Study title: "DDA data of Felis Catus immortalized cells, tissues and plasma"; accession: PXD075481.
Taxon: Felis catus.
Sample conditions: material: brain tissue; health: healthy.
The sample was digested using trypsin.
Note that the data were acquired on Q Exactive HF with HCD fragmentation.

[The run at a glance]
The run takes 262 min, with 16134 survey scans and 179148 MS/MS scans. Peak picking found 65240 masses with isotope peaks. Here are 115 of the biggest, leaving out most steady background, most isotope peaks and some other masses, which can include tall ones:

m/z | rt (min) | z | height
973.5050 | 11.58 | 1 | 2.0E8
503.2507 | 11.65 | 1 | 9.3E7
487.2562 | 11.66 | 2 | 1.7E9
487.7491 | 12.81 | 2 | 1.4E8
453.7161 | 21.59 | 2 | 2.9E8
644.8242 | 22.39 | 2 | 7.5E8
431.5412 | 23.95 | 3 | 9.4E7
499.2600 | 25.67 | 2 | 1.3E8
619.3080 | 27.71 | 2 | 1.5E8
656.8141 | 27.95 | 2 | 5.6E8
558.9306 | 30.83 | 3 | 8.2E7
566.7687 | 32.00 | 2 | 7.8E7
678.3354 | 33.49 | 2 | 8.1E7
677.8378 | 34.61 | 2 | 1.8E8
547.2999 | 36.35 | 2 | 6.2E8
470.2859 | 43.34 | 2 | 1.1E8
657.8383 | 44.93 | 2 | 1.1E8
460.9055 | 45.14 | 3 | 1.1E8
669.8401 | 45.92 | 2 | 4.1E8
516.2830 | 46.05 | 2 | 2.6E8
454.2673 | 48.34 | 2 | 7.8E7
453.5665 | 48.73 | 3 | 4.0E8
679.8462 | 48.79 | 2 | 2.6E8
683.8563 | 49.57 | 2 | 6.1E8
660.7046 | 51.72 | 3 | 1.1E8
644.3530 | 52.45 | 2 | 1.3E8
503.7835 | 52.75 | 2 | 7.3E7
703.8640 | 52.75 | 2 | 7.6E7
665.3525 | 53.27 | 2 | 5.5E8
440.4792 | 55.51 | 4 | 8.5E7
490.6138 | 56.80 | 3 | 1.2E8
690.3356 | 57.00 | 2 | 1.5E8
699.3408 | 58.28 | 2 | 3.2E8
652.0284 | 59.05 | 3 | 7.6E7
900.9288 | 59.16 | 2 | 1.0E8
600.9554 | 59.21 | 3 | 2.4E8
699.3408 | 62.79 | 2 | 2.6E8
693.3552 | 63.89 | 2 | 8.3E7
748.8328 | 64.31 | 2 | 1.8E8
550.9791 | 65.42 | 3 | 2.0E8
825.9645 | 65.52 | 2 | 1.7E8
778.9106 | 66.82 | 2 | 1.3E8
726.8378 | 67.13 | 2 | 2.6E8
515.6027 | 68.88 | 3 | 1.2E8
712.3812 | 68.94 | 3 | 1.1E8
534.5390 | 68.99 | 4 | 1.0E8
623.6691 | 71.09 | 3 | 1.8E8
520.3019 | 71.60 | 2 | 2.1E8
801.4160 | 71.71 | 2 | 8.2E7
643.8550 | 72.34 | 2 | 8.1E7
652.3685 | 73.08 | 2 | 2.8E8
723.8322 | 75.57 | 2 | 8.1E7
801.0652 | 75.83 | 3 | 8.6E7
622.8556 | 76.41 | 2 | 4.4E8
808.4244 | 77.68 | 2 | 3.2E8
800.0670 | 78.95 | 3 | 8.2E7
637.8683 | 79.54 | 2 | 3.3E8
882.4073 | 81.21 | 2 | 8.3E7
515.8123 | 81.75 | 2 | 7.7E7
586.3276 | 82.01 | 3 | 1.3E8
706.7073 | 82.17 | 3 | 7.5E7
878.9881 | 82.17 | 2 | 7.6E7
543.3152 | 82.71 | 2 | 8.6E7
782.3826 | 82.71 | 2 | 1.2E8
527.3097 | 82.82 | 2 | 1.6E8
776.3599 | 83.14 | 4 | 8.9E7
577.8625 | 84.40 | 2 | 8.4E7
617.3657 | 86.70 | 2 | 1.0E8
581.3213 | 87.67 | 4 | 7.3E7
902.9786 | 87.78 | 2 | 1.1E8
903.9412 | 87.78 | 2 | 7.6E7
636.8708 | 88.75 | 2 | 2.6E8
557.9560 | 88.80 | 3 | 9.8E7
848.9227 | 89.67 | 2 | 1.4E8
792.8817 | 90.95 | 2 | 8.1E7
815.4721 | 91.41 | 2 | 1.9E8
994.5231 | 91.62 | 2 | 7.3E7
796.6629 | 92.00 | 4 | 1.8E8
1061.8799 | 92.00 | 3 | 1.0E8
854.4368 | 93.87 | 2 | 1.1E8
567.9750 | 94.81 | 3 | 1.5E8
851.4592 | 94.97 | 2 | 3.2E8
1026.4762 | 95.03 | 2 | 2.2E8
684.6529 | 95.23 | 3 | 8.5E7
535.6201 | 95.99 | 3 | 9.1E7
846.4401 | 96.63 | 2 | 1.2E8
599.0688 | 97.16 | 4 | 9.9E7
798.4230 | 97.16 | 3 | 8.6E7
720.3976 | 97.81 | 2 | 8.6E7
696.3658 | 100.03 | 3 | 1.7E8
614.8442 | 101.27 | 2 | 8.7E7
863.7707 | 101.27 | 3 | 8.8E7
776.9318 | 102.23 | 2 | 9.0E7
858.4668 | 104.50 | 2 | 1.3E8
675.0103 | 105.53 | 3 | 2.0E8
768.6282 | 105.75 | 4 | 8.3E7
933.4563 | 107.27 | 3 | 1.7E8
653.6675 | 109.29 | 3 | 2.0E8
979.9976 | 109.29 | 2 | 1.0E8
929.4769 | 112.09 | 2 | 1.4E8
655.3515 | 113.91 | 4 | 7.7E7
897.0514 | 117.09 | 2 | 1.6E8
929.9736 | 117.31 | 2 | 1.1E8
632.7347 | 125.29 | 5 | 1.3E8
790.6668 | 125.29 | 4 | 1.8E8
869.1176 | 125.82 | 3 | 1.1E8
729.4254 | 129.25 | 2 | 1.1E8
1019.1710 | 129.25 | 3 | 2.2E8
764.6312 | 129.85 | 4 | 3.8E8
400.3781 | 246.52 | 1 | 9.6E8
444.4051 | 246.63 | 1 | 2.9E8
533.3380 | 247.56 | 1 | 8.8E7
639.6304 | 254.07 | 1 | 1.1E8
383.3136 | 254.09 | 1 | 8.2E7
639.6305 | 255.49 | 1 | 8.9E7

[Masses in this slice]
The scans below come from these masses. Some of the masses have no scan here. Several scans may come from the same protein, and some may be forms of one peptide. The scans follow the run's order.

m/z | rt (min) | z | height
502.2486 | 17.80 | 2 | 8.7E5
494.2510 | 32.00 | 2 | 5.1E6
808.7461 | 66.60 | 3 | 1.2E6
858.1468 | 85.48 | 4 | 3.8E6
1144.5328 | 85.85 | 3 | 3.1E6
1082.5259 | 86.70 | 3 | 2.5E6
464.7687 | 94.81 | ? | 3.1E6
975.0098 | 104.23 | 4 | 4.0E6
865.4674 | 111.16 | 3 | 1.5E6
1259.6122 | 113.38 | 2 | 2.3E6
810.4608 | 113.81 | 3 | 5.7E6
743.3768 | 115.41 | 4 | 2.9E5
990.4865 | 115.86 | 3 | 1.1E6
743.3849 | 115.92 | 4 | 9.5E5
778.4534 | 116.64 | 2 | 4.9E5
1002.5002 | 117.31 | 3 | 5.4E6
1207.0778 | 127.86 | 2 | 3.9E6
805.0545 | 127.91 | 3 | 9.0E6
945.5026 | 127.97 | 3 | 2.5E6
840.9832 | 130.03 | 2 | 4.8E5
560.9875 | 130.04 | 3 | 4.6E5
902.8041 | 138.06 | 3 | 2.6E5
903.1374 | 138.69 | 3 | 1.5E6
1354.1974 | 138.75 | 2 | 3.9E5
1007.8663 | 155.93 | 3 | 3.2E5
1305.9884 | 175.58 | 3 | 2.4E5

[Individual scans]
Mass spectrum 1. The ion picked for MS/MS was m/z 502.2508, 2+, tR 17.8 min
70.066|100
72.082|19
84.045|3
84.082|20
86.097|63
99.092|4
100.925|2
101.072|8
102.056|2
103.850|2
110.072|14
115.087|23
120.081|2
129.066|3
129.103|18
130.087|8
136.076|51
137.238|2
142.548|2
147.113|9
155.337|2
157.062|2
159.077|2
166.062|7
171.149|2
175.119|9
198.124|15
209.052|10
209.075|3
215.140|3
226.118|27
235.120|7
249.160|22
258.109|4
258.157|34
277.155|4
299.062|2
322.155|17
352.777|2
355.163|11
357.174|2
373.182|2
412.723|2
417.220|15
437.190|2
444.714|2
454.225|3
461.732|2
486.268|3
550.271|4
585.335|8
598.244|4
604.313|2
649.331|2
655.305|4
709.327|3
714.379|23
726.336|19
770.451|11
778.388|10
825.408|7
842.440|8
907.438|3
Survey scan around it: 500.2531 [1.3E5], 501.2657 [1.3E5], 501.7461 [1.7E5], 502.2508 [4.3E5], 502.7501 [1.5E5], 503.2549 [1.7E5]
Peaks accounted for:
175.119: y1
322.155: y2
550.271: y4
649.331: y5
778.388: y6
226.118: b2
355.163: b3
454.225: b4
258.157: y2-CH4SO
373.182: y3-CH4SO
486.268: y4-CH4SO
585.335: y5-CH4SO
714.379: y6-CH4SO
842.440: y7-CH4SO
444.714: y7-H2O++
198.124: a2
258.109: int. QE
70.066: P immonium
72.082: V immonium
84.045: E-H2O immonium
86.097: L/I immonium
101.072: Q immonium
102.056: E immonium
Peptide call: PQEVLDM(+15.99)R
Probability correct: 0.95
From: Class II aldolase/adducin N-terminal domain-containing protein (ADD2, A0ABI7XLS7)

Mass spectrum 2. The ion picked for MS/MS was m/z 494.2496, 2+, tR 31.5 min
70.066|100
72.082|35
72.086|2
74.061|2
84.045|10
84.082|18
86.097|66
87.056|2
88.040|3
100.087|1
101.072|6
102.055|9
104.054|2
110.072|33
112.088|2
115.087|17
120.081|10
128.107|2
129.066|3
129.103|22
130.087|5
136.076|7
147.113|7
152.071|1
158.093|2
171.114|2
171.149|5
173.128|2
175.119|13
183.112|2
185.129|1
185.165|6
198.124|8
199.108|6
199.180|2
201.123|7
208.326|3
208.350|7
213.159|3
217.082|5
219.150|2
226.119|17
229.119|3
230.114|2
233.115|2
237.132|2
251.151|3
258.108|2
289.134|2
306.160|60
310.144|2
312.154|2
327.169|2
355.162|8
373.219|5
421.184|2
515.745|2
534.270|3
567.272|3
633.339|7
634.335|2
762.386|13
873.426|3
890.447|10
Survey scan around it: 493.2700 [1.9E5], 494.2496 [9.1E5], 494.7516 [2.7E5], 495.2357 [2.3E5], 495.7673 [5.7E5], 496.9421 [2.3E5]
Relative to scan 1, this peptide measures about 16.00 Da lighter. The peaks in common include scan 1's b2, b3 and y1. Shifted by that mass: scan 1's y2 to 306.160, y4 to 534.270, y5 to 633.339, y6 to 762.386.
Peaks accounted for:
175.119: y1
306.160: y2
421.184: y3
534.270: y4
633.339: y5
762.386: y6
890.447: y7
226.119: b2
355.162: b3
158.093: y1-NH3
289.134: y2-NH3
873.426: y7-NH3
198.124: a2
327.169: a3
185.165: int. VL-CO
201.123: int. EV-CO
213.159: int. VL
229.119: int. EV
230.114: int. QE-CO
258.108: int. QE
70.066: P immonium
72.082: V immonium
84.045: E-H2O immonium
86.097: L/I immonium
88.040: D immonium
101.072: Q immonium
102.055: E immonium
104.054: M immonium
112.088: R-NH3 immonium
Peptide call: PQEVLDMR
Probability correct: 0.99
From: Class II aldolase/adducin N-terminal domain-containing protein (ADD2, A0ABI7XLS7)

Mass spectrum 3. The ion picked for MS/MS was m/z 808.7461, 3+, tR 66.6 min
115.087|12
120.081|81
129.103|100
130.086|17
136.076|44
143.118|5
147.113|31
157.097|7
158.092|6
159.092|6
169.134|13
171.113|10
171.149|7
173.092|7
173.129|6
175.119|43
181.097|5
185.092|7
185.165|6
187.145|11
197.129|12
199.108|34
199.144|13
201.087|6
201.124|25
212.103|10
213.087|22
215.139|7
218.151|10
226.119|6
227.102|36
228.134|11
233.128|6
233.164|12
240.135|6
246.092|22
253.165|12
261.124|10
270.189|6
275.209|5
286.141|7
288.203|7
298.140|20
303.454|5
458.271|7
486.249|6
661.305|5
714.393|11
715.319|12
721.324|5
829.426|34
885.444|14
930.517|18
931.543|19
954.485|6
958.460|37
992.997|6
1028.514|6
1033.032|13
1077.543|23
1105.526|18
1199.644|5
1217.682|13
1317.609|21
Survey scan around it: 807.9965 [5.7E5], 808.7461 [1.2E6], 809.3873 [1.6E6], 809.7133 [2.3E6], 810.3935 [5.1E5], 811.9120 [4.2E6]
Peaks accounted for:
147.113: y1
275.209: y2
885.444: y15++
992.997: y18++
1028.514: y19++
240.135: b3
129.103: y1-H2O
130.086: y1-NH3
115.087: a2
Peptide call: AAPEAGGTPSSDAIHRLEEEMKK
Probability correct: 0.90
From: Coronin (CORO1A, A0ABI7ZW80)

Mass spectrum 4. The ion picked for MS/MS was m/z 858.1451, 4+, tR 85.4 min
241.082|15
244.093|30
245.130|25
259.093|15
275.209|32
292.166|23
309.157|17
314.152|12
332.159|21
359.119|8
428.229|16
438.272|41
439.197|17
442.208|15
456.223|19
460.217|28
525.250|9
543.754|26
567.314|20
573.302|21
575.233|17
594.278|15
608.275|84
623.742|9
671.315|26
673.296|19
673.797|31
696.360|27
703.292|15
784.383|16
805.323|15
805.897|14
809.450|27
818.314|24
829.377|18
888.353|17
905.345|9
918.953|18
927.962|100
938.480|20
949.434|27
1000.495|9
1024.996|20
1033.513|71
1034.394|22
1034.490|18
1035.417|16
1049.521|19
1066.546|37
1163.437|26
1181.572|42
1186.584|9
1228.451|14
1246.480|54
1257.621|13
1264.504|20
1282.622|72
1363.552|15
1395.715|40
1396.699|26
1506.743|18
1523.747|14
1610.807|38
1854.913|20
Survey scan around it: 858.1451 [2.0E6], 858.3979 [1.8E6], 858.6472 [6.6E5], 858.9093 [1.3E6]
Peaks accounted for:
275.209: y2
438.272: y3
567.314: y4
696.360: y5
809.450: y6
938.480: y7
1066.546: y8
1181.572: y9
1282.622: y10
1395.715: y11
1523.747: y12
1610.807: y13
805.897: y13++
1854.913: y15
927.962: y15++
1033.513: y17++
244.093: b3
359.119: b4
703.292: b7
818.314: b8
905.345: b9
1034.394: b10
1163.437: b11
1264.504: b12
1363.552: b13
1049.521: y8-NH3
1506.743: y12-NH3
918.953: y15-H2O++
1024.996: y17-NH3++
1246.480: b12-H2O
623.742: b12-H2O++
241.082: int. EE-H2O
245.130: int. PF
259.093: int. EE
292.166: int. YK
309.157: int. PNP
314.152: int. PFS-H2O
332.159: int. PFS
456.223: int. PNPF
460.217: int. PFSQ
573.302: int. PFSQL
671.315: int. PNPFSQ
Peptide call: GDADTKDDSEETVPNPFSQLTDQELEEYKK at M+1
Probability correct: 0.99
From: Class II aldolase/adducin N-terminal domain-containing protein (ADD2, A0ABI7XLS7)

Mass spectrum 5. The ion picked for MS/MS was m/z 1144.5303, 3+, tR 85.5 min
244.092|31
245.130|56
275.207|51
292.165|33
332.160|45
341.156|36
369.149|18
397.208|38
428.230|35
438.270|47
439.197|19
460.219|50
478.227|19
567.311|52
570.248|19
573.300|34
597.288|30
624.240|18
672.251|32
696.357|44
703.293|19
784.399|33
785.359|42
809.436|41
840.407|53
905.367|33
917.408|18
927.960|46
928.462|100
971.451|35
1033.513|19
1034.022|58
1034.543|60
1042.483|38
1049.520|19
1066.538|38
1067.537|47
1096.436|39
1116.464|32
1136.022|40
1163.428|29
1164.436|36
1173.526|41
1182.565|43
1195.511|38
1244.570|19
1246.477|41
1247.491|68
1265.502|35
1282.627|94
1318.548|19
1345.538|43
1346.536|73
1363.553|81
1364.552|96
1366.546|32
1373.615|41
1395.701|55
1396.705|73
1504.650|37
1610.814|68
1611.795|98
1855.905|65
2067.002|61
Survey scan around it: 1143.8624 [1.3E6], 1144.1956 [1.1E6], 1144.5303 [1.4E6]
Peaks accounted for:
275.207: y2
438.270: y3
567.311: y4
696.357: y5
809.436: y6
1066.538: y8
1282.627: y10
1395.701: y11
1610.814: y13
927.960: y15++
1033.513: y17++
244.092: b3
703.293: b7
1163.428: b11
1363.553: b13
1049.520: y8-NH3
570.248: b6-H2O
1246.477: b12-H2O
624.240: b12-NH3++
1345.538: b13-H2O
1346.536: b13-NH3
332.160: int. PFS
460.219: int. PFSQ
573.300: int. PFSQL
928.462: y15++ isotope
1034.022: y17++ isotope
1067.537: y8 isotope
1164.436: b11 isotope
1247.491: b12-H2O isotope
1364.552: b13 isotope
1396.705: y11 isotope
Peptide call: GDADTKDDSEETVPNPFSQLTDQELEEYKK at M+3
Probability correct: 0.75
Not ruled out: GDADTKDDSEETVPN(+0.98)PFSQLTDQELEEYKK at M+2 [0.10]
From: Class II aldolase/adducin N-terminal domain-containing protein (ADD2, A0ABI7XLS7)

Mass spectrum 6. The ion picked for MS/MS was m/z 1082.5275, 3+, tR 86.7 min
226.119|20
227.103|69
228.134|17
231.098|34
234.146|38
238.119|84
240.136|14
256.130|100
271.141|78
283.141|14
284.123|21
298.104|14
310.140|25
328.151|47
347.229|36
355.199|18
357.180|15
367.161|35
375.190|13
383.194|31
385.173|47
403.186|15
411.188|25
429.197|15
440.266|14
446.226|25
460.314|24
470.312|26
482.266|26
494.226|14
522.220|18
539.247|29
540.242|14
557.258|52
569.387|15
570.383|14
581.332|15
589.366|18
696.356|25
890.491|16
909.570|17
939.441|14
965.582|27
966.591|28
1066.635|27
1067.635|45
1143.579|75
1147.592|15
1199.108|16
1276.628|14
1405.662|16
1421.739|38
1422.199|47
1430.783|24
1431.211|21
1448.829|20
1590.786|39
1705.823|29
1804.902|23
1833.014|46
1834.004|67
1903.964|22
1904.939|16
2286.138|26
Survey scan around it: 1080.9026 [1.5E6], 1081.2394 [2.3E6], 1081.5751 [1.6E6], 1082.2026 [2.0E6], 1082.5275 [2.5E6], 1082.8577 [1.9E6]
Peaks accounted for:
234.146: y2
347.229: y3
460.314: y4
589.366: y5
890.491: y8
1147.592: y10
1276.628: y11
1405.662: y12
1590.786: y14
1705.823: y15
1804.902: y16
1903.964: y17
2286.138: y21
1143.579: y21++
403.186: b4
1199.108: y22-NH3++
256.130: b3-H2O
385.173: b4-H2O
375.190: a4
310.140: int. TEP-H2O
328.151: int. TEP
383.194: int. PEGV
429.197: int. TTEP
482.266: int. PEGVV
557.258: int. PETTQ
581.332: int. PEGVVV
Peptide call: ATTEPETTQPEGVVVN(+0.98)GKEEEQTAEEILSK at M+1
Probability correct: 0.90
From: Class II aldolase/adducin N-terminal domain-containing protein (ADD2, A0ABI7XLS7)

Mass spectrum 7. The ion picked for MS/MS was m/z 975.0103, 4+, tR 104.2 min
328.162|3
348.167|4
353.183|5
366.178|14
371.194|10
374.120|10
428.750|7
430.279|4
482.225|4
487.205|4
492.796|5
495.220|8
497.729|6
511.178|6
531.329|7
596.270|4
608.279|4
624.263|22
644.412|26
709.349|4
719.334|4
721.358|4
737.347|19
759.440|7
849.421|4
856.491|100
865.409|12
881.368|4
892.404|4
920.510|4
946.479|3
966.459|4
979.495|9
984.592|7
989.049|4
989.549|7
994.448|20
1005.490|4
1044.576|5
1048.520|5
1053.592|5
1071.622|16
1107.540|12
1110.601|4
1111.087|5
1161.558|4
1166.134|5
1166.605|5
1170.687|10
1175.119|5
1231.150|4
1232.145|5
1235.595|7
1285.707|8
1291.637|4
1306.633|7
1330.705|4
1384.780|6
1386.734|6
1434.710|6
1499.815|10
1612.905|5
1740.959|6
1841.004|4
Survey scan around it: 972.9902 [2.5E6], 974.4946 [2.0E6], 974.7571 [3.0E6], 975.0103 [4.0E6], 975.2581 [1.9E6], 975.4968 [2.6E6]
Peaks accounted for:
430.279: y4
531.329: y5
644.412: y6
759.440: y7
856.491: y8
428.750: y8++
984.592: y9
492.796: y9++
1071.622: y10
1170.687: y11
1285.707: y12
1384.780: y13
1499.815: y14
1612.905: y15
1740.959: y16
920.510: y17++
989.049: y18++
1110.601: y20++
1231.150: y22++
1330.705: y24++
366.178: b3
495.220: b4
624.263: b5
737.347: b6
865.409: b7
994.448: b8
497.729: b8++
1107.540: b9
1235.595: b10
1306.633: b11
1434.710: b12
1053.592: y10-H2O
1044.576: y19-NH3++
348.167: b3-H2O
719.334: b6-H2O
596.270: a5
709.349: a6
966.459: a8
328.162: int. QAQ
353.183: int. EIQ-H2O
371.194: int. EIQ
374.120: int. DEE
487.205: int. DEEI
511.178: int. HDEE
989.549: y18++ isotope
Peptide call: LHDEEIQELQAQIQDQHVQIDVDVSKPDLTAALR at M+2
Probability correct: 0.95
From: Vimentin (VIM, A0ABI7YXG4)

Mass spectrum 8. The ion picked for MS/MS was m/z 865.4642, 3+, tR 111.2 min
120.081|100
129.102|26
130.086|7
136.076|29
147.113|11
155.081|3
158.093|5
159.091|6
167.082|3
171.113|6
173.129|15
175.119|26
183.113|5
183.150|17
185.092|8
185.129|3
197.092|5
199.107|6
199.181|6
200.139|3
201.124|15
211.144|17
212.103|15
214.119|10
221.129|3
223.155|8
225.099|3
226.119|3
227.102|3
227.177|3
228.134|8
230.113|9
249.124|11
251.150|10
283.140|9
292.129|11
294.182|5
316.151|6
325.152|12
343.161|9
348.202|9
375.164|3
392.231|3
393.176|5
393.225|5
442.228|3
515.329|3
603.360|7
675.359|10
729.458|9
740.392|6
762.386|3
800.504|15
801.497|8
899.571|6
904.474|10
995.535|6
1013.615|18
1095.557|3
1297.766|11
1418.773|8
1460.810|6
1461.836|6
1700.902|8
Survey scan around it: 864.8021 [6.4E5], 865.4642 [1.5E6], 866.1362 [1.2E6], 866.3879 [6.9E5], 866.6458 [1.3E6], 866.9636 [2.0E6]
Peaks accounted for:
175.119: y1
1095.557: y10
1418.773: y13
1700.902: y17
343.161: b3
442.228: b4
158.093: y1-NH3
197.092: b2-H2O
325.152: b3-H2O
Peptide call: (+42.01)-ATQVEPLLPGGAPLLQAEEHGGLVR
Probability correct: 0.90
From: HTH La-type RNA-binding domain-containing protein (LARP1, A0ABI7X0W8)

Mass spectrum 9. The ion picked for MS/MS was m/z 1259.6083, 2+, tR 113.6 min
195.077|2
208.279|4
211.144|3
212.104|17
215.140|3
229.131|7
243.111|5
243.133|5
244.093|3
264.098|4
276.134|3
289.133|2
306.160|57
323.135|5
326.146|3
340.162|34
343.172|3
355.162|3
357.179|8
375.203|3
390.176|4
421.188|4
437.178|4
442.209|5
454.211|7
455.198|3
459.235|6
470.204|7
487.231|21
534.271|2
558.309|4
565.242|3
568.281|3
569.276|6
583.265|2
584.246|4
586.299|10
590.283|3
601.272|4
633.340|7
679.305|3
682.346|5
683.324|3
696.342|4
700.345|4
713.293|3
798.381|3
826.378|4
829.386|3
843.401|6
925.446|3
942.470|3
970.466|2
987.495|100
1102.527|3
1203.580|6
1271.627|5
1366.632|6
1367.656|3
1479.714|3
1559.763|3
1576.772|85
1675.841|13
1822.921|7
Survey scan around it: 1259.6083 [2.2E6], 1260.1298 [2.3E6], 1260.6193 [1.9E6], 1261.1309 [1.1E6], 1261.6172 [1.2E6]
Relative to scan 2, the neutral mass is about 1530.72 Da heavier. The peaks in common include that scan's y2, y3, y4 and y5.
Peaks accounted for:
306.160: y2
421.188: y3
534.271: y4
633.340: y5
987.495: y8
1102.527: y9
1203.580: y10
1366.632: y11
1479.714: y12
1576.772: y13
1675.841: y14
1822.921: y15
243.133: b2
357.179: b3
568.281: b5
696.342: b6
843.401: b7
942.470: b8
289.133: y2-NH3
970.466: y8-NH3
1559.763: y13-NH3
679.305: b6-NH3
826.378: b7-NH3
925.446: b8-NH3
215.140: a2
211.144: int. PL
212.104: int. NP
243.111: int. NQ
244.093: int. EN
276.134: int. QF
326.146: int. NPN
340.162: int. PNQ
355.162: int. PQE
375.203: int. QFV
390.176: int. NQF
487.231: int. PNQF
586.299: int. PNQFV
590.283: int. PLYTD
682.346: int. PQEVLD
Peptide call: IENPNQFVPLYTDPQEVLDMR
Probability correct: 0.99
From: Class II aldolase/adducin N-terminal domain-containing protein (ADD2, A0ABI7XLS7)

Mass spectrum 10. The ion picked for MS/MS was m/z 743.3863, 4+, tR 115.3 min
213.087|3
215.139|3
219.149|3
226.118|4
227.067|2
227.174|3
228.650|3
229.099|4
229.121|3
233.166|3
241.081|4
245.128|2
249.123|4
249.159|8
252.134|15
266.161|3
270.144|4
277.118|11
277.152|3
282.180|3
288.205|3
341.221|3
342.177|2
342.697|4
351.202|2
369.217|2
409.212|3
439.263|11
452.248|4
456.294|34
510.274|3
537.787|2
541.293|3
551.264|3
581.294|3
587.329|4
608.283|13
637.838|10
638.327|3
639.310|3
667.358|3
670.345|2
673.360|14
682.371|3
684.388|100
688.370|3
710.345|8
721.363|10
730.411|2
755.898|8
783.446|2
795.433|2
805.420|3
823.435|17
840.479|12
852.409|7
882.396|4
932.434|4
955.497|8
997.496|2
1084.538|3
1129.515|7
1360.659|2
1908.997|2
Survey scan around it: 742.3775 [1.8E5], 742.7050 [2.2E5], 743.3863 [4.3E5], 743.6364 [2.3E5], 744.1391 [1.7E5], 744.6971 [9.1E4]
Peaks accounted for:
288.205: y2
456.294: y4
228.650: y4++
587.329: y5
684.388: y6
342.697: y6++
783.446: y7
840.479: y8
955.497: y9
1084.538: y10
1360.659: y12
266.161: b2
581.294: b5
710.345: b6
823.435: b7
682.371: b13++
755.898: b14++
805.420: b15++
439.263: y4-NH3
667.358: y6-NH3
721.363: y13-H2O++
537.787: b10-H2O++
637.838: b12-H2O++
638.327: b12-NH3++
673.360: b13-H2O++
795.433: a7
229.099: int. PM
249.123: int. FE-CO
252.134: int. PAT-H2O
270.144: int. PAT
277.118: int. FE
282.180: int. IPA
510.274: int. PMPAL
Peptide call: HKSEVEIPATVTAFVFEEDGVPMPALR at M+1
Probability correct: 0.99
From: Class II aldolase/adducin N-terminal domain-containing protein (ADD2, A0ABI7XLS7)

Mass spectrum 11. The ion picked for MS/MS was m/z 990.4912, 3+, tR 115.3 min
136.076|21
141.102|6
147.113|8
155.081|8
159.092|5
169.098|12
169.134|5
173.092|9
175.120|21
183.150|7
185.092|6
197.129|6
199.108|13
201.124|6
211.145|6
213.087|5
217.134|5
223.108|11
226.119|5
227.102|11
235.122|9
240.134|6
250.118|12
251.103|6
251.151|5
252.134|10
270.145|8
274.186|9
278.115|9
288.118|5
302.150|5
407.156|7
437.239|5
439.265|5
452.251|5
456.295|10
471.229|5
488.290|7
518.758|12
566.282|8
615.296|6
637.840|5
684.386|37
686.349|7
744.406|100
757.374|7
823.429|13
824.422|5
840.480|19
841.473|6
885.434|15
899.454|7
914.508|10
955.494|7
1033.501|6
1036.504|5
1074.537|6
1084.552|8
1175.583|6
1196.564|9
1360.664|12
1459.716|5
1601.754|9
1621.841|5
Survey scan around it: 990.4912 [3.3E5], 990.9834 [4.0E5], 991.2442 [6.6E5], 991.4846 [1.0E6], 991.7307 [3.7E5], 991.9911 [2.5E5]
Peaks accounted for:
175.120: y1
456.295: y4
684.386: y6
840.480: y8
955.494: y9
1084.552: y10
1360.664: y12
1459.716: y13
823.429: b7
439.265: y4-NH3
1196.564: y11-NH3
637.840: b12-H2O++
252.134: int. PAT-H2O
270.145: int. PAT
Peptide call: HKSEVEIPATVTAFVFEEDGVPMPALR
Probability correct: 0.90
From: Class II aldolase/adducin N-terminal domain-containing protein (ADD2, A0ABI7XLS7)
Another precursor seems to contribute: GWEFMWNERLGYILTC(+57.02)PSNLGTGLR, charge 3, m/z 990.82; its peaks: y9 914.508, y10 1074.537, y11 1175.583, y15 1621.841

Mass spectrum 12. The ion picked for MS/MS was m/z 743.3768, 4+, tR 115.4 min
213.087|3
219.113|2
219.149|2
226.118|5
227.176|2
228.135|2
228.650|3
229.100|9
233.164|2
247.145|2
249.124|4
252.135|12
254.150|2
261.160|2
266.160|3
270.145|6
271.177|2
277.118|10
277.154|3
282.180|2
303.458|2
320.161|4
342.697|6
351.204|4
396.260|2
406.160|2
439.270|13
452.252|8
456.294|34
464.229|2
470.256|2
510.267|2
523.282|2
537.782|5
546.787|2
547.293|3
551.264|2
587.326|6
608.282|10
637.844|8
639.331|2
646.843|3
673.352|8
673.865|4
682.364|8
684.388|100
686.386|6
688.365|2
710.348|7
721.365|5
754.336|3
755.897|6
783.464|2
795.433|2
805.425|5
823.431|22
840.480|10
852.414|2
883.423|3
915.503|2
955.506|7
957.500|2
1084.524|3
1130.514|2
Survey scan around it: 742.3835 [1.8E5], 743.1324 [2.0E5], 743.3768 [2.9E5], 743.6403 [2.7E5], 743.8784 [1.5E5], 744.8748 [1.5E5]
Peaks accounted for:
456.294: y4
228.650: y4++
587.326: y5
684.388: y6
342.697: y6++
783.464: y7
840.480: y8
955.506: y9
266.160: b2
710.348: b6
823.431: b7
546.787: b10++
646.843: b12++
682.364: b13++
755.897: b14++
805.425: b15++
271.177: y2-NH3
439.270: y4-NH3
721.365: y13-H2O++
464.229: b4-H2O
537.782: b10-H2O++
637.844: b12-H2O++
673.352: b13-H2O++
795.433: a7
219.113: int. AF
219.149: int. FV-CO
229.100: int. PM
247.145: int. FV
249.124: int. FE-CO
252.135: int. PAT-H2O
254.150: int. GVP
270.145: int. PAT
277.118: int. FE
282.180: int. IPA
320.161: int. TAF
406.160: int. FEE
547.293: b10++ isotope
Peptide call: HKSEVEIPATVTAFVFEEDGVPMPALR at M+1
Probability correct: 0.99
From: Class II aldolase/adducin N-terminal domain-containing protein (ADD2, A0ABI7XLS7)

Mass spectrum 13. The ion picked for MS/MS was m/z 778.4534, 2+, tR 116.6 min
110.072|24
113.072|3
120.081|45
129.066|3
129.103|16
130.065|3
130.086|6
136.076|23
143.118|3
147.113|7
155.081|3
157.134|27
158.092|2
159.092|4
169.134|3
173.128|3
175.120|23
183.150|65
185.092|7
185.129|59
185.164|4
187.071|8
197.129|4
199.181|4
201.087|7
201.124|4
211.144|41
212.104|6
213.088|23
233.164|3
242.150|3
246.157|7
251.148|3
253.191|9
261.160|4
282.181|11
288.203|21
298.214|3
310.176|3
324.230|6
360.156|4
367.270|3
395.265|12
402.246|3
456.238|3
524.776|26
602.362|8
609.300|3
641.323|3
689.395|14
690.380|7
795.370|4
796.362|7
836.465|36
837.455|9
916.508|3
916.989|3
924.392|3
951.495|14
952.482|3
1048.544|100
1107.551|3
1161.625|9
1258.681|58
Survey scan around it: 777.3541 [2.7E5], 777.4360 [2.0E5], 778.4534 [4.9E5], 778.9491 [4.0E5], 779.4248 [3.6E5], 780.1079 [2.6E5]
Peaks accounted for:
175.120: y1
288.203: y2
402.246: y3
602.362: y5
689.395: y6
836.465: y7
951.495: y8
1048.544: y9
524.776: y9++
1161.625: y10
1258.681: y11
185.129: b2
298.214: b3
395.265: b4
158.092: y1-NH3
157.134: a2
367.270: a4
173.128: int. SL-CO
183.150: int. LP-CO
185.092: int. PN(+0.98)-CO
201.124: int. SL
211.144: int. LP
213.088: int. PN(+0.98)
282.181: int. ALP
324.230: int. LPL
360.156: int. PN(+0.98)F
120.081: F immonium
Peptide call: IALPLPN(+0.98)FSSLNLR
Probability correct: 0.99
From: Vimentin (VIM, A0ABI7YXG4)

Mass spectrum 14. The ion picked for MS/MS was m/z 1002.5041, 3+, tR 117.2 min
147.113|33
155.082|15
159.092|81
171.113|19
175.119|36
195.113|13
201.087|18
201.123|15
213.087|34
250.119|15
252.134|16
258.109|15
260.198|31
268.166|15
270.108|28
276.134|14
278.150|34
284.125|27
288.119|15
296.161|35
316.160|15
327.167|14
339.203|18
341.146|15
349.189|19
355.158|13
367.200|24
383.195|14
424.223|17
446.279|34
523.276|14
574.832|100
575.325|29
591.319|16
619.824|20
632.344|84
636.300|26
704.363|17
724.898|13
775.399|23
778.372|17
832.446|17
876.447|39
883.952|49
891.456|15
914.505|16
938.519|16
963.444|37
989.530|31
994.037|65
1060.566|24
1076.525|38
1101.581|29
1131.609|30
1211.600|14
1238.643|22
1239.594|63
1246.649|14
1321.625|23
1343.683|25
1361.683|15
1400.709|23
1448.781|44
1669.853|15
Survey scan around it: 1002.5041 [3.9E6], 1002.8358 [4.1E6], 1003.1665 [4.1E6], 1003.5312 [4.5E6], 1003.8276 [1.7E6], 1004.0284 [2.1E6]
Peaks accounted for:
147.113: y1
260.198: y2
446.279: y3
575.325: y4
704.363: y5
775.399: y6
876.447: y7
989.530: y8
1060.566: y9
1131.609: y10
1246.649: y11
1343.683: y12
1400.709: y13
1669.853: y16
883.952: y17++
591.319: b5
296.161: b5++
963.444: b8
1076.525: b9
1239.594: b10
1211.600: a10
155.082: int. GP
195.113: int. PP
201.087: int. AE
213.087: int. PD
258.109: int. QE
270.108: int. GPD
276.134: int. FQ
284.125: int. PDA
327.167: int. PTAG
341.146: int. AGPD
367.200: int. PPTA
424.223: int. PPTAG
159.092: W immonium
Peptide call: KSDLFQEDLYPPTAGPDAALTAEEWLK
Probability correct: 0.99
From: Coronin (CORO1A, A0ABI7ZW80)

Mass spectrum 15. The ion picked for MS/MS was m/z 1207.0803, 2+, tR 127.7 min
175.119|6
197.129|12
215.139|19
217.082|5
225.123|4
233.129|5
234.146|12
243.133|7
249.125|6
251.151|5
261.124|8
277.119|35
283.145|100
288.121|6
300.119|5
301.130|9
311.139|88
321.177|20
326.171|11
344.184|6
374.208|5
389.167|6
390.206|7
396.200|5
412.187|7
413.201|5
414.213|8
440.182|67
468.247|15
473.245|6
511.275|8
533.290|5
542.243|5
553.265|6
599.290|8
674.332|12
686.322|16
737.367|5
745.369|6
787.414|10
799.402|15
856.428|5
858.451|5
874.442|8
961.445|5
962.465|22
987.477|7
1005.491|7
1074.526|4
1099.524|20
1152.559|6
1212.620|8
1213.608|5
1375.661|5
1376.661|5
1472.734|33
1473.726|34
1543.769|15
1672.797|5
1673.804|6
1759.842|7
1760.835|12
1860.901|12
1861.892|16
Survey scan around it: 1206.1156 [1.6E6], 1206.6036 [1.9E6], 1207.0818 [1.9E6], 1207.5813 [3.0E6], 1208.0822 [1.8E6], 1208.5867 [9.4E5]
Peaks accounted for:
234.146: y2
321.177: y3
468.247: y4
599.290: y5
686.322: y6
799.402: y7
962.465: y8
1099.524: y9
1212.620: y10
1375.661: y11
1472.734: y12
1543.769: y13
1672.797: y14
1759.842: y15
1860.901: y16
987.477: y17++
311.139: b2
440.182: b3
553.265: b4
283.145: a2
412.187: a3
197.129: int. IT-H2O
215.139: int. IT
217.082: int. SE
225.123: int. EI-H2O
233.129: int. PY-CO
243.133: int. EI
249.125: int. FE-CO
251.151: int. LH
261.124: int. PY
277.119: int. FE
288.121: int. SEA
301.130: int. HY
326.171: int. EIT-H2O
344.184: int. EIT
374.208: int. PYL
389.167: int. TSEA
414.213: int. YLH
674.332: int. PYLHY
787.414: int. PYLHYL
1376.661: y11 isotope
1473.726: y12 isotope
1673.804: y14 isotope
1760.835: y15 isotope
1861.892: y16 isotope
Peptide call: YFEITSEAPYLHYLSMFSSK
Probability correct: 0.99
From: Coronin (CORO1A, A0ABI7ZW80)

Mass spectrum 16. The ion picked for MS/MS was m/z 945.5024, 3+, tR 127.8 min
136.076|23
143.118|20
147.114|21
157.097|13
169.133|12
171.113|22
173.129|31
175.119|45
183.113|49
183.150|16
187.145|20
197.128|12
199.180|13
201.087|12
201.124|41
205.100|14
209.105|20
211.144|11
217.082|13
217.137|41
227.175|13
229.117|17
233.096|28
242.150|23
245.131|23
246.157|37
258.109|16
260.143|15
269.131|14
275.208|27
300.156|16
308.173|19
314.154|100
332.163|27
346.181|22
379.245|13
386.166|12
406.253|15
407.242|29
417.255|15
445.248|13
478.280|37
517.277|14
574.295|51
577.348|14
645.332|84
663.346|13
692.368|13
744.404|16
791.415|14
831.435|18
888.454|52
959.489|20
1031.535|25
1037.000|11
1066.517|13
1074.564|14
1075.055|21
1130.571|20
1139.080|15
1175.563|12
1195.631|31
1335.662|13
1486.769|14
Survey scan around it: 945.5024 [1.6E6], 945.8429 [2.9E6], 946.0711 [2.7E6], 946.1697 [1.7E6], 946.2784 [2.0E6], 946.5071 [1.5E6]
Peaks accounted for:
147.114: y1
275.208: y2
406.253: y3
663.346: y5
791.415: y6
1031.535: y17++
1075.055: y18++
1139.080: y19++
1195.631: y20++
201.124: b2
332.163: b3
445.248: b4
517.277: y4-NH3
645.332: y5-H2O
1130.571: y19-NH3++
183.113: b2-H2O
314.154: b3-H2O
173.129: a2
417.255: a4
300.156: int. LEG
346.181: int. TMI
386.166: int. QEQ
Peptide call: VTMILQSPSFREELEGLIQEQMKK
Probability correct: 0.90
From: Class II aldolase/adducin N-terminal domain-containing protein (ADD2, A0ABI7XLS7)

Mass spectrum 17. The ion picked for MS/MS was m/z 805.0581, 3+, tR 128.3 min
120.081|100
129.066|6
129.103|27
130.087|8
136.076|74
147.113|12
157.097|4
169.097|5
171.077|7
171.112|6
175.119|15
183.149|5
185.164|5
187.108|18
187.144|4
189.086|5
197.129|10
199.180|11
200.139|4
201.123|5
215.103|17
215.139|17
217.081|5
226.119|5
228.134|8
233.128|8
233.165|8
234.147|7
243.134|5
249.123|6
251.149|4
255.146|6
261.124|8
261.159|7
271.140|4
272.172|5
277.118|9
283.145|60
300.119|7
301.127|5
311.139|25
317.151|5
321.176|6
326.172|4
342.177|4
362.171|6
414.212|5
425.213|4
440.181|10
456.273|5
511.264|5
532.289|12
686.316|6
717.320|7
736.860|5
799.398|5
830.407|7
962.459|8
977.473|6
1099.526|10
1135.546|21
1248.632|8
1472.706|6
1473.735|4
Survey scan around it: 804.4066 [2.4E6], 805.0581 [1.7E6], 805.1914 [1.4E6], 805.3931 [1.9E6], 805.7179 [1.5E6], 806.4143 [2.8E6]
The same neutral mass as scan 15, at another charge. Shared peaks include that scan's b3, y2, y3, y6, y7, y8, y9 and y12.
Peaks accounted for:
147.113: y1
234.147: y2
321.176: y3
686.316: y6
799.398: y7
962.459: y8
1099.526: y9
1472.706: y12
736.860: y12++
311.139: b2
440.181: b3
129.103: y1-H2O
130.087: y1-NH3
283.145: a2
169.097: int. AP
171.077: int. TS-H2O
187.144: int. IT-CO
189.086: int. TS
197.129: int. IT-H2O
201.123: int. LS
215.139: int. IT
217.081: int. SE
233.128: int. PY-CO
243.134: int. EI
249.123: int. FE-CO
251.149: int. LH
261.124: int. PY
277.118: int. FE
301.127: int. HY
414.212: int. YLH
511.264: int. PYLH
120.081: F immonium
136.076: Y immonium
Peptide call: YFEITSEAPYLHYLSMFSSK
Probability correct: 0.99
From: Coronin (CORO1A, A0ABI7ZW80)
Another precursor seems to contribute: DVFLGTFLYEYSR, charge 2, m/z 805.39; its peaks: y1 175.119, b2 215.103, b3 362.171, y3 425.213, y5 717.320, y6 830.407, y7 977.473, y9 1135.546, y10 1248.632

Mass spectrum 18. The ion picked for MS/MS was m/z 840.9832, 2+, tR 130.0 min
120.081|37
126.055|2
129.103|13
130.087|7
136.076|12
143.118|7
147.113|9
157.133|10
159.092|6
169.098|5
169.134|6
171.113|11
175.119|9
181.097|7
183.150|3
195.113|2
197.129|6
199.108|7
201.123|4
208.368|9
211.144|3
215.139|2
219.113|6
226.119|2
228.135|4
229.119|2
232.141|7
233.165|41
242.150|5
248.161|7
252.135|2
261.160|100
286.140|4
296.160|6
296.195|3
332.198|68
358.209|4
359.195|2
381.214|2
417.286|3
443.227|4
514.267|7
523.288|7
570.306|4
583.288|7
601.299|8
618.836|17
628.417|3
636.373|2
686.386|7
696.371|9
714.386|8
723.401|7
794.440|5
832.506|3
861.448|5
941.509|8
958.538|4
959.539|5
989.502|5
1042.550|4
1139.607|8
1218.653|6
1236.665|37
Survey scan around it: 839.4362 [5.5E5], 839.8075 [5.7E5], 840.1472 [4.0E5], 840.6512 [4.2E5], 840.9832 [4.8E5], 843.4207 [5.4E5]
Peaks accounted for:
147.113: y1
248.161: y2
523.288: y4
636.373: y5
723.401: y6
794.440: y7
941.509: y8
1042.550: y9
1139.607: y10
570.306: y10++
1236.665: y11
618.836: y11++
261.160: b2
332.198: b3
958.538: b9
129.103: y1-H2O
130.087: y1-NH3
358.209: y3-H2O
359.195: y3-NH3
1218.653: y11-H2O
233.165: a2
171.113: int. PT-CO
181.097: int. PT-H2O
183.150: int. IP-CO
195.113: int. PP
199.108: int. PT
201.123: int. SI
211.144: int. IP
219.113: int. FA
296.160: int. PPT
443.227: int. PPTF
514.267: int. PPTFA
601.299: int. PPTFAS
120.081: F immonium
959.539: b9 isotope
Peptide call: IFAIPPTFASIFQTK
Probability correct: 0.99
From: Ig-like domain-containing protein (A0ABI7Y275)

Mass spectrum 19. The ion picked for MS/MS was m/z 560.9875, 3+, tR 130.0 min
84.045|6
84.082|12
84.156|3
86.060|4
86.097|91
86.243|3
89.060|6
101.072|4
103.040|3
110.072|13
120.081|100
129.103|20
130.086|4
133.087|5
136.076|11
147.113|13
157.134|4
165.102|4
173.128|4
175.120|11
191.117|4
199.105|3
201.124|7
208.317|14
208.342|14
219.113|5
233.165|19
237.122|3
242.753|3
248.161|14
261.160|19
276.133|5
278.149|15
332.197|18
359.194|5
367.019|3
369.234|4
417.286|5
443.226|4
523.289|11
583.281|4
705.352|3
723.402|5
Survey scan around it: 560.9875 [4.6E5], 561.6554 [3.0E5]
The same neutral mass as scan 18, at another charge and at about the same time. Recurring here: scan 18's b2, b3, y1, y2, y4 and y6.
Peaks accounted for:
147.113: y1
248.161: y2
523.289: y4
723.402: y6
261.160: b2
332.197: b3
129.103: y1-H2O
130.086: y1-NH3
359.194: y3-NH3
233.165: a2
173.128: int. SI-CO
191.117: int. FA-CO
201.124: int. SI
219.113: int. FA
276.133: int. FQ
443.226: int. PPTF
84.045: Q-NH3 immonium
84.082: K-NH3 immonium
86.097: L/I immonium
101.072: Q immonium
120.081: F immonium
Peptide call: IFAIPPTFASIFQTK
Probability correct: 0.90
From: Ig-like domain-containing protein (A0ABI7Y275)

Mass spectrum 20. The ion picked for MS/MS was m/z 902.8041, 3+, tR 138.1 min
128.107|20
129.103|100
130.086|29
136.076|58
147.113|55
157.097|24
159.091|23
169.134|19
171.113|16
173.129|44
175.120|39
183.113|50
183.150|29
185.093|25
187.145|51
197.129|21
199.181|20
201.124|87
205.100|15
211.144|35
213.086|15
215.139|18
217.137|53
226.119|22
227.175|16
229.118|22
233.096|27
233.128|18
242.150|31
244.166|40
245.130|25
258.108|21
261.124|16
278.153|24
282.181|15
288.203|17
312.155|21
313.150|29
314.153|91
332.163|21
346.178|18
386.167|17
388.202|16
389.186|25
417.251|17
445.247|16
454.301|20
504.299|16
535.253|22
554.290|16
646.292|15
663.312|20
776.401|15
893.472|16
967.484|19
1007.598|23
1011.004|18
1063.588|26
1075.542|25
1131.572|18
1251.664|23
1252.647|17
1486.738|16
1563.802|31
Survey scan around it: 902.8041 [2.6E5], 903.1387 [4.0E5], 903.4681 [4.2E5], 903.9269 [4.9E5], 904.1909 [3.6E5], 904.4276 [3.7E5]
Relative to scan 16, the neutral mass is about 128.09 Da lighter. Shared peaks include that scan's b2, b3, b4 and y1. Moved by the same mass, divided by the ion's charge: scan 16's y3 to 278.153 (y2 here), y5 to 535.253 (y4 here), y6 to 663.312 (y5 here), y17++ to 967.484 (y16++ here), y18++ to 1011.004 (y17++ here).
Peaks accounted for:
147.113: y1
278.153: y2
535.253: y4
663.312: y5
776.401: y6
1075.542: y9
967.484: y16++
1011.004: y17++
1131.572: y19++
201.124: b2
332.163: b3
445.247: b4
129.103: y1-H2O
130.086: y1-NH3
261.124: y2-NH3
388.202: y3-H2O
389.186: y3-NH3
646.292: y5-NH3
183.113: b2-H2O
314.153: b3-H2O
173.129: a2
417.251: a4
313.150: int. QSP
346.178: int. TMI
386.167: int. QEQ
Peptide call: VTMILQSPSFREELEGLIQEQMK
Probability correct: 0.99
From: Class II aldolase/adducin N-terminal domain-containing protein (ADD2, A0ABI7XLS7)
Another precursor seems to contribute: AAVPSGASTGIYEALELR, charge 2, m/z 902.98; its peaks: y1 175.120, b3 242.150, y2 288.203, b7 554.290, y7 893.472, y11 1251.664, y15 1563.802

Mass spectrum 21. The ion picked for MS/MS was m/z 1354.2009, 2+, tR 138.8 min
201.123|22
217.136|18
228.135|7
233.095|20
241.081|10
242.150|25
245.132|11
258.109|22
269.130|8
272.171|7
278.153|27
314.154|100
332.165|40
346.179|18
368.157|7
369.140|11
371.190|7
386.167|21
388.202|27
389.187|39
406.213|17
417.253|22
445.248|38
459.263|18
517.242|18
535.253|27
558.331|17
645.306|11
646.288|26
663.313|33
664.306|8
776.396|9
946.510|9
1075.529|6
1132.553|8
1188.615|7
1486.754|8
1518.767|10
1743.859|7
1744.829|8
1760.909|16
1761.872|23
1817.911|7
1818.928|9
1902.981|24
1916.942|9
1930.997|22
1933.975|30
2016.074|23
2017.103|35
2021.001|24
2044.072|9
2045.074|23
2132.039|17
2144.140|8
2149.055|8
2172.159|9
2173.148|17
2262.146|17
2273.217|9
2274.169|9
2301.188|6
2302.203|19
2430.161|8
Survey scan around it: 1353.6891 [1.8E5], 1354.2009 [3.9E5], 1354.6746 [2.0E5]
Peaks accounted for:
278.153: y2
406.213: y3
535.253: y4
663.313: y5
776.396: y6
946.510: y8
1075.529: y9
1188.615: y10
1933.975: y16
2021.001: y17
2149.055: y18
2262.146: y19
201.123: b2
332.165: b3
445.248: b4
558.331: b5
1518.767: b13
1760.909: b15
1817.911: b16
1930.997: b17
2044.072: b18
2172.159: b19
2301.188: b20
388.202: y3-H2O
389.187: y3-NH3
517.242: y4-H2O
645.306: y5-H2O
646.288: y5-NH3
1818.928: y15-H2O
1916.942: y16-NH3
2132.039: y18-NH3
314.154: b3-H2O
1743.859: b15-NH3
417.253: a4
2016.074: a18
2144.140: a19
217.136: int. MI-CO
233.095: int. TM
242.150: int. LQ
245.132: int. MI
258.109: int. QE
346.179: int. TMI
368.157: int. QEQ-H2O
371.190: int. IQE
386.167: int. QEQ
459.263: int. TMIL
2045.074: b18 isotope
2173.148: b19 isotope
2302.203: b20 isotope
Peptide call: VTMILQSPSFREELEGLIQEQMK at M+1
Probability correct: 0.99
From: Class II aldolase/adducin N-terminal domain-containing protein (ADD2, A0ABI7XLS7)

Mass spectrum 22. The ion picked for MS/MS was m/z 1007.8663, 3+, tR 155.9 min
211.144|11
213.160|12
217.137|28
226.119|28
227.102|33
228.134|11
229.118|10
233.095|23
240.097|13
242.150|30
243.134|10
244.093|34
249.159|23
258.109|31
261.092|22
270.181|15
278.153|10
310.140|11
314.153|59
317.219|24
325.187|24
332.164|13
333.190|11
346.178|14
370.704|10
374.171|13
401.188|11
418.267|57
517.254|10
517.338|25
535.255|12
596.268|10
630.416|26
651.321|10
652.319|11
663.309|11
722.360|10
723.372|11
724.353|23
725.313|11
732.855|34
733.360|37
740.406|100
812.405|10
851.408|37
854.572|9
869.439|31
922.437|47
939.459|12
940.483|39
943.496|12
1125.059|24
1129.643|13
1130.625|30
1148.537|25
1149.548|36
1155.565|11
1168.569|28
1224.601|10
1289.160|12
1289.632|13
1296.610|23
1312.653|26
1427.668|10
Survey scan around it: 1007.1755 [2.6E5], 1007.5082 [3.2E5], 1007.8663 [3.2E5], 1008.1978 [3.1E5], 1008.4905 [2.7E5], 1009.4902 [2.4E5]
Peaks accounted for:
278.153: y2
535.255: y4
663.309: y5
1125.059: y19++
1168.569: y20++
1289.160: y22++
332.164: b3
314.153: b3-H2O
Peptide call: VTMILQSPVSESFREELEGLIQEQMK
Probability correct: 0.90
From: a variant or close relative of Class II aldolase/adducin N-terminal domain-containing protein (ADD2, A0ABI7XLS7)

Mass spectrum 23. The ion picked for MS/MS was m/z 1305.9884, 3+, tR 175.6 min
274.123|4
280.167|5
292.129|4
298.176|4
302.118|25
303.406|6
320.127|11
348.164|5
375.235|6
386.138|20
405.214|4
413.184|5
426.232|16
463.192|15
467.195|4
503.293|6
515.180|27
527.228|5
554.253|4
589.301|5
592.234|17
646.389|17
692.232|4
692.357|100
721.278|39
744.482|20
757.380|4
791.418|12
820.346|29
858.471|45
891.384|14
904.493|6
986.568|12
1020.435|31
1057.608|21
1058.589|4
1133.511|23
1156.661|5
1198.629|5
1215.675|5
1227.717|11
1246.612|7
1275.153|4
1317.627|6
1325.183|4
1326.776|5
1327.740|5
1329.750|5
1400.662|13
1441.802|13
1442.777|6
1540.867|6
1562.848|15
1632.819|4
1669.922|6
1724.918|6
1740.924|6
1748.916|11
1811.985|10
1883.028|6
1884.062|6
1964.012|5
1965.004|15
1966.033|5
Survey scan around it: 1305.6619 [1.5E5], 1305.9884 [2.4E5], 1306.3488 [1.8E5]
Peaks accounted for:
375.235: y3
503.293: y4
744.482: y6
1215.675: y10
1562.848: y13
1748.916: y14
1964.012: y16
1275.153: y21++
1632.819: y27++
1724.918: y29++
320.127: b3
467.195: b4
1198.629: y10-NH3
302.118: b3-H2O
292.129: a3
1965.004: y16 isotope
Peptide call: TSMFPSLQYLVVNDN(+0.98)QISQWSFINELDKLQSLR at M+1
Probability correct: 0.30
Not ruled out: TSMFPSLQYLVVN(+0.98)DNQISQWSFINELDKLQSLR at M+1 [0.25]; TSMFPSLQYLVVNDNQISQ(+0.98)WSFINELDKLQSLR at M+1 [0.15]; TSMFPSLQYLVVNDNQISQWSFINELDKLQSLR at M+2 [0.10]
From: Tubulin-specific chaperone E (TBCE, A0ABI7Z2Y4), if the peptide is right

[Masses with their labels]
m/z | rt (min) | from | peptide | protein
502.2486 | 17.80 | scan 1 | PQEVLDM(+15.99)R | ADD2
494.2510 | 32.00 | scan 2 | PQEVLDMR | ADD2
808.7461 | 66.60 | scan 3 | AAPEAGGTPSSDAIHRLEEEMKK | CORO1A
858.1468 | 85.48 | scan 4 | GDADTKDDSEETVPNPFSQLTDQELEEYKK at M+1 | ADD2
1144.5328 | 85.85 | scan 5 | GDADTKDDSEETVPNPFSQLTDQELEEYKK at M+3 (uncertain) | ADD2
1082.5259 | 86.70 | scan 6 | ATTEPETTQPEGVVVN(+0.98)GKEEEQTAEEILSK at M+1 | ADD2
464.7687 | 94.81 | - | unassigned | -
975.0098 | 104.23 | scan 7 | LHDEEIQELQAQIQDQHVQIDVDVSKPDLTAALR at M+2 | VIM
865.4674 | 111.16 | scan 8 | (+42.01)-ATQVEPLLPGGAPLLQAEEHGGLVR | LARP1
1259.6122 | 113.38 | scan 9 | IENPNQFVPLYTDPQEVLDMR | ADD2
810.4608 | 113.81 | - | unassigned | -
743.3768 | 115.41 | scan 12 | HKSEVEIPATVTAFVFEEDGVPMPALR at M+1 | ADD2
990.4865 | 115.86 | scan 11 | HKSEVEIPATVTAFVFEEDGVPMPALR | ADD2
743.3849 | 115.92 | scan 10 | HKSEVEIPATVTAFVFEEDGVPMPALR at M+1 | ADD2
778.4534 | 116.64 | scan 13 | IALPLPN(+0.98)FSSLNLR | VIM
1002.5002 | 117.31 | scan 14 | KSDLFQEDLYPPTAGPDAALTAEEWLK | CORO1A
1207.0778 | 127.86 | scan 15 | YFEITSEAPYLHYLSMFSSK | CORO1A
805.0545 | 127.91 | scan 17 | YFEITSEAPYLHYLSMFSSK | CORO1A
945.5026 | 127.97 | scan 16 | VTMILQSPSFREELEGLIQEQMKK | ADD2
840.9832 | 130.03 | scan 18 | IFAIPPTFASIFQTK | Ig-like domain-containing protein (A0ABI7Y275)
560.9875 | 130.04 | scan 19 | IFAIPPTFASIFQTK | Ig-like domain-containing protein (A0ABI7Y275)
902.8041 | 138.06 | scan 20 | VTMILQSPSFREELEGLIQEQMK | ADD2
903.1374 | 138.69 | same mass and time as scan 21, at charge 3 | VTMILQSPSFREELEGLIQEQMK at M+1 | ADD2
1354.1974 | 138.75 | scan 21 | VTMILQSPSFREELEGLIQEQMK at M+1 | ADD2
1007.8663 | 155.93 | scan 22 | VTMILQSPVSESFREELEGLIQEQMK | a variant or close relative of ADD2
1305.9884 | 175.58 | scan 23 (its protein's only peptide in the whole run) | TSMFPSLQYLVVNDN(+0.98)QISQWSFINELDKLQSLR at M+1 (only a guess) | TBCE, if the peptide is right (rests on one peptide)

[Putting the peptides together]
- Scans 1, 2, 4, 5, 6, 9, 10, 11, 12, 16, 20, 21 and 22: 8 peptides of Class II aldolase/adducin N-terminal domain-containing protein (ADD2, A0ABI7XLS7) or of its close relatives.
- Scans 3, 14, 15 and 17: 3 peptides of Coronin (CORO1A, A0ABI7ZW80). These scans cover residues 307-326, 368-394 and 430-452 of its 474 residues.
- Scans 7 and 13: 2 peptides of Vimentin (VIM, A0ABI7YXG4). These scans cover residues 237-270 and 411-424 of its 466 residues.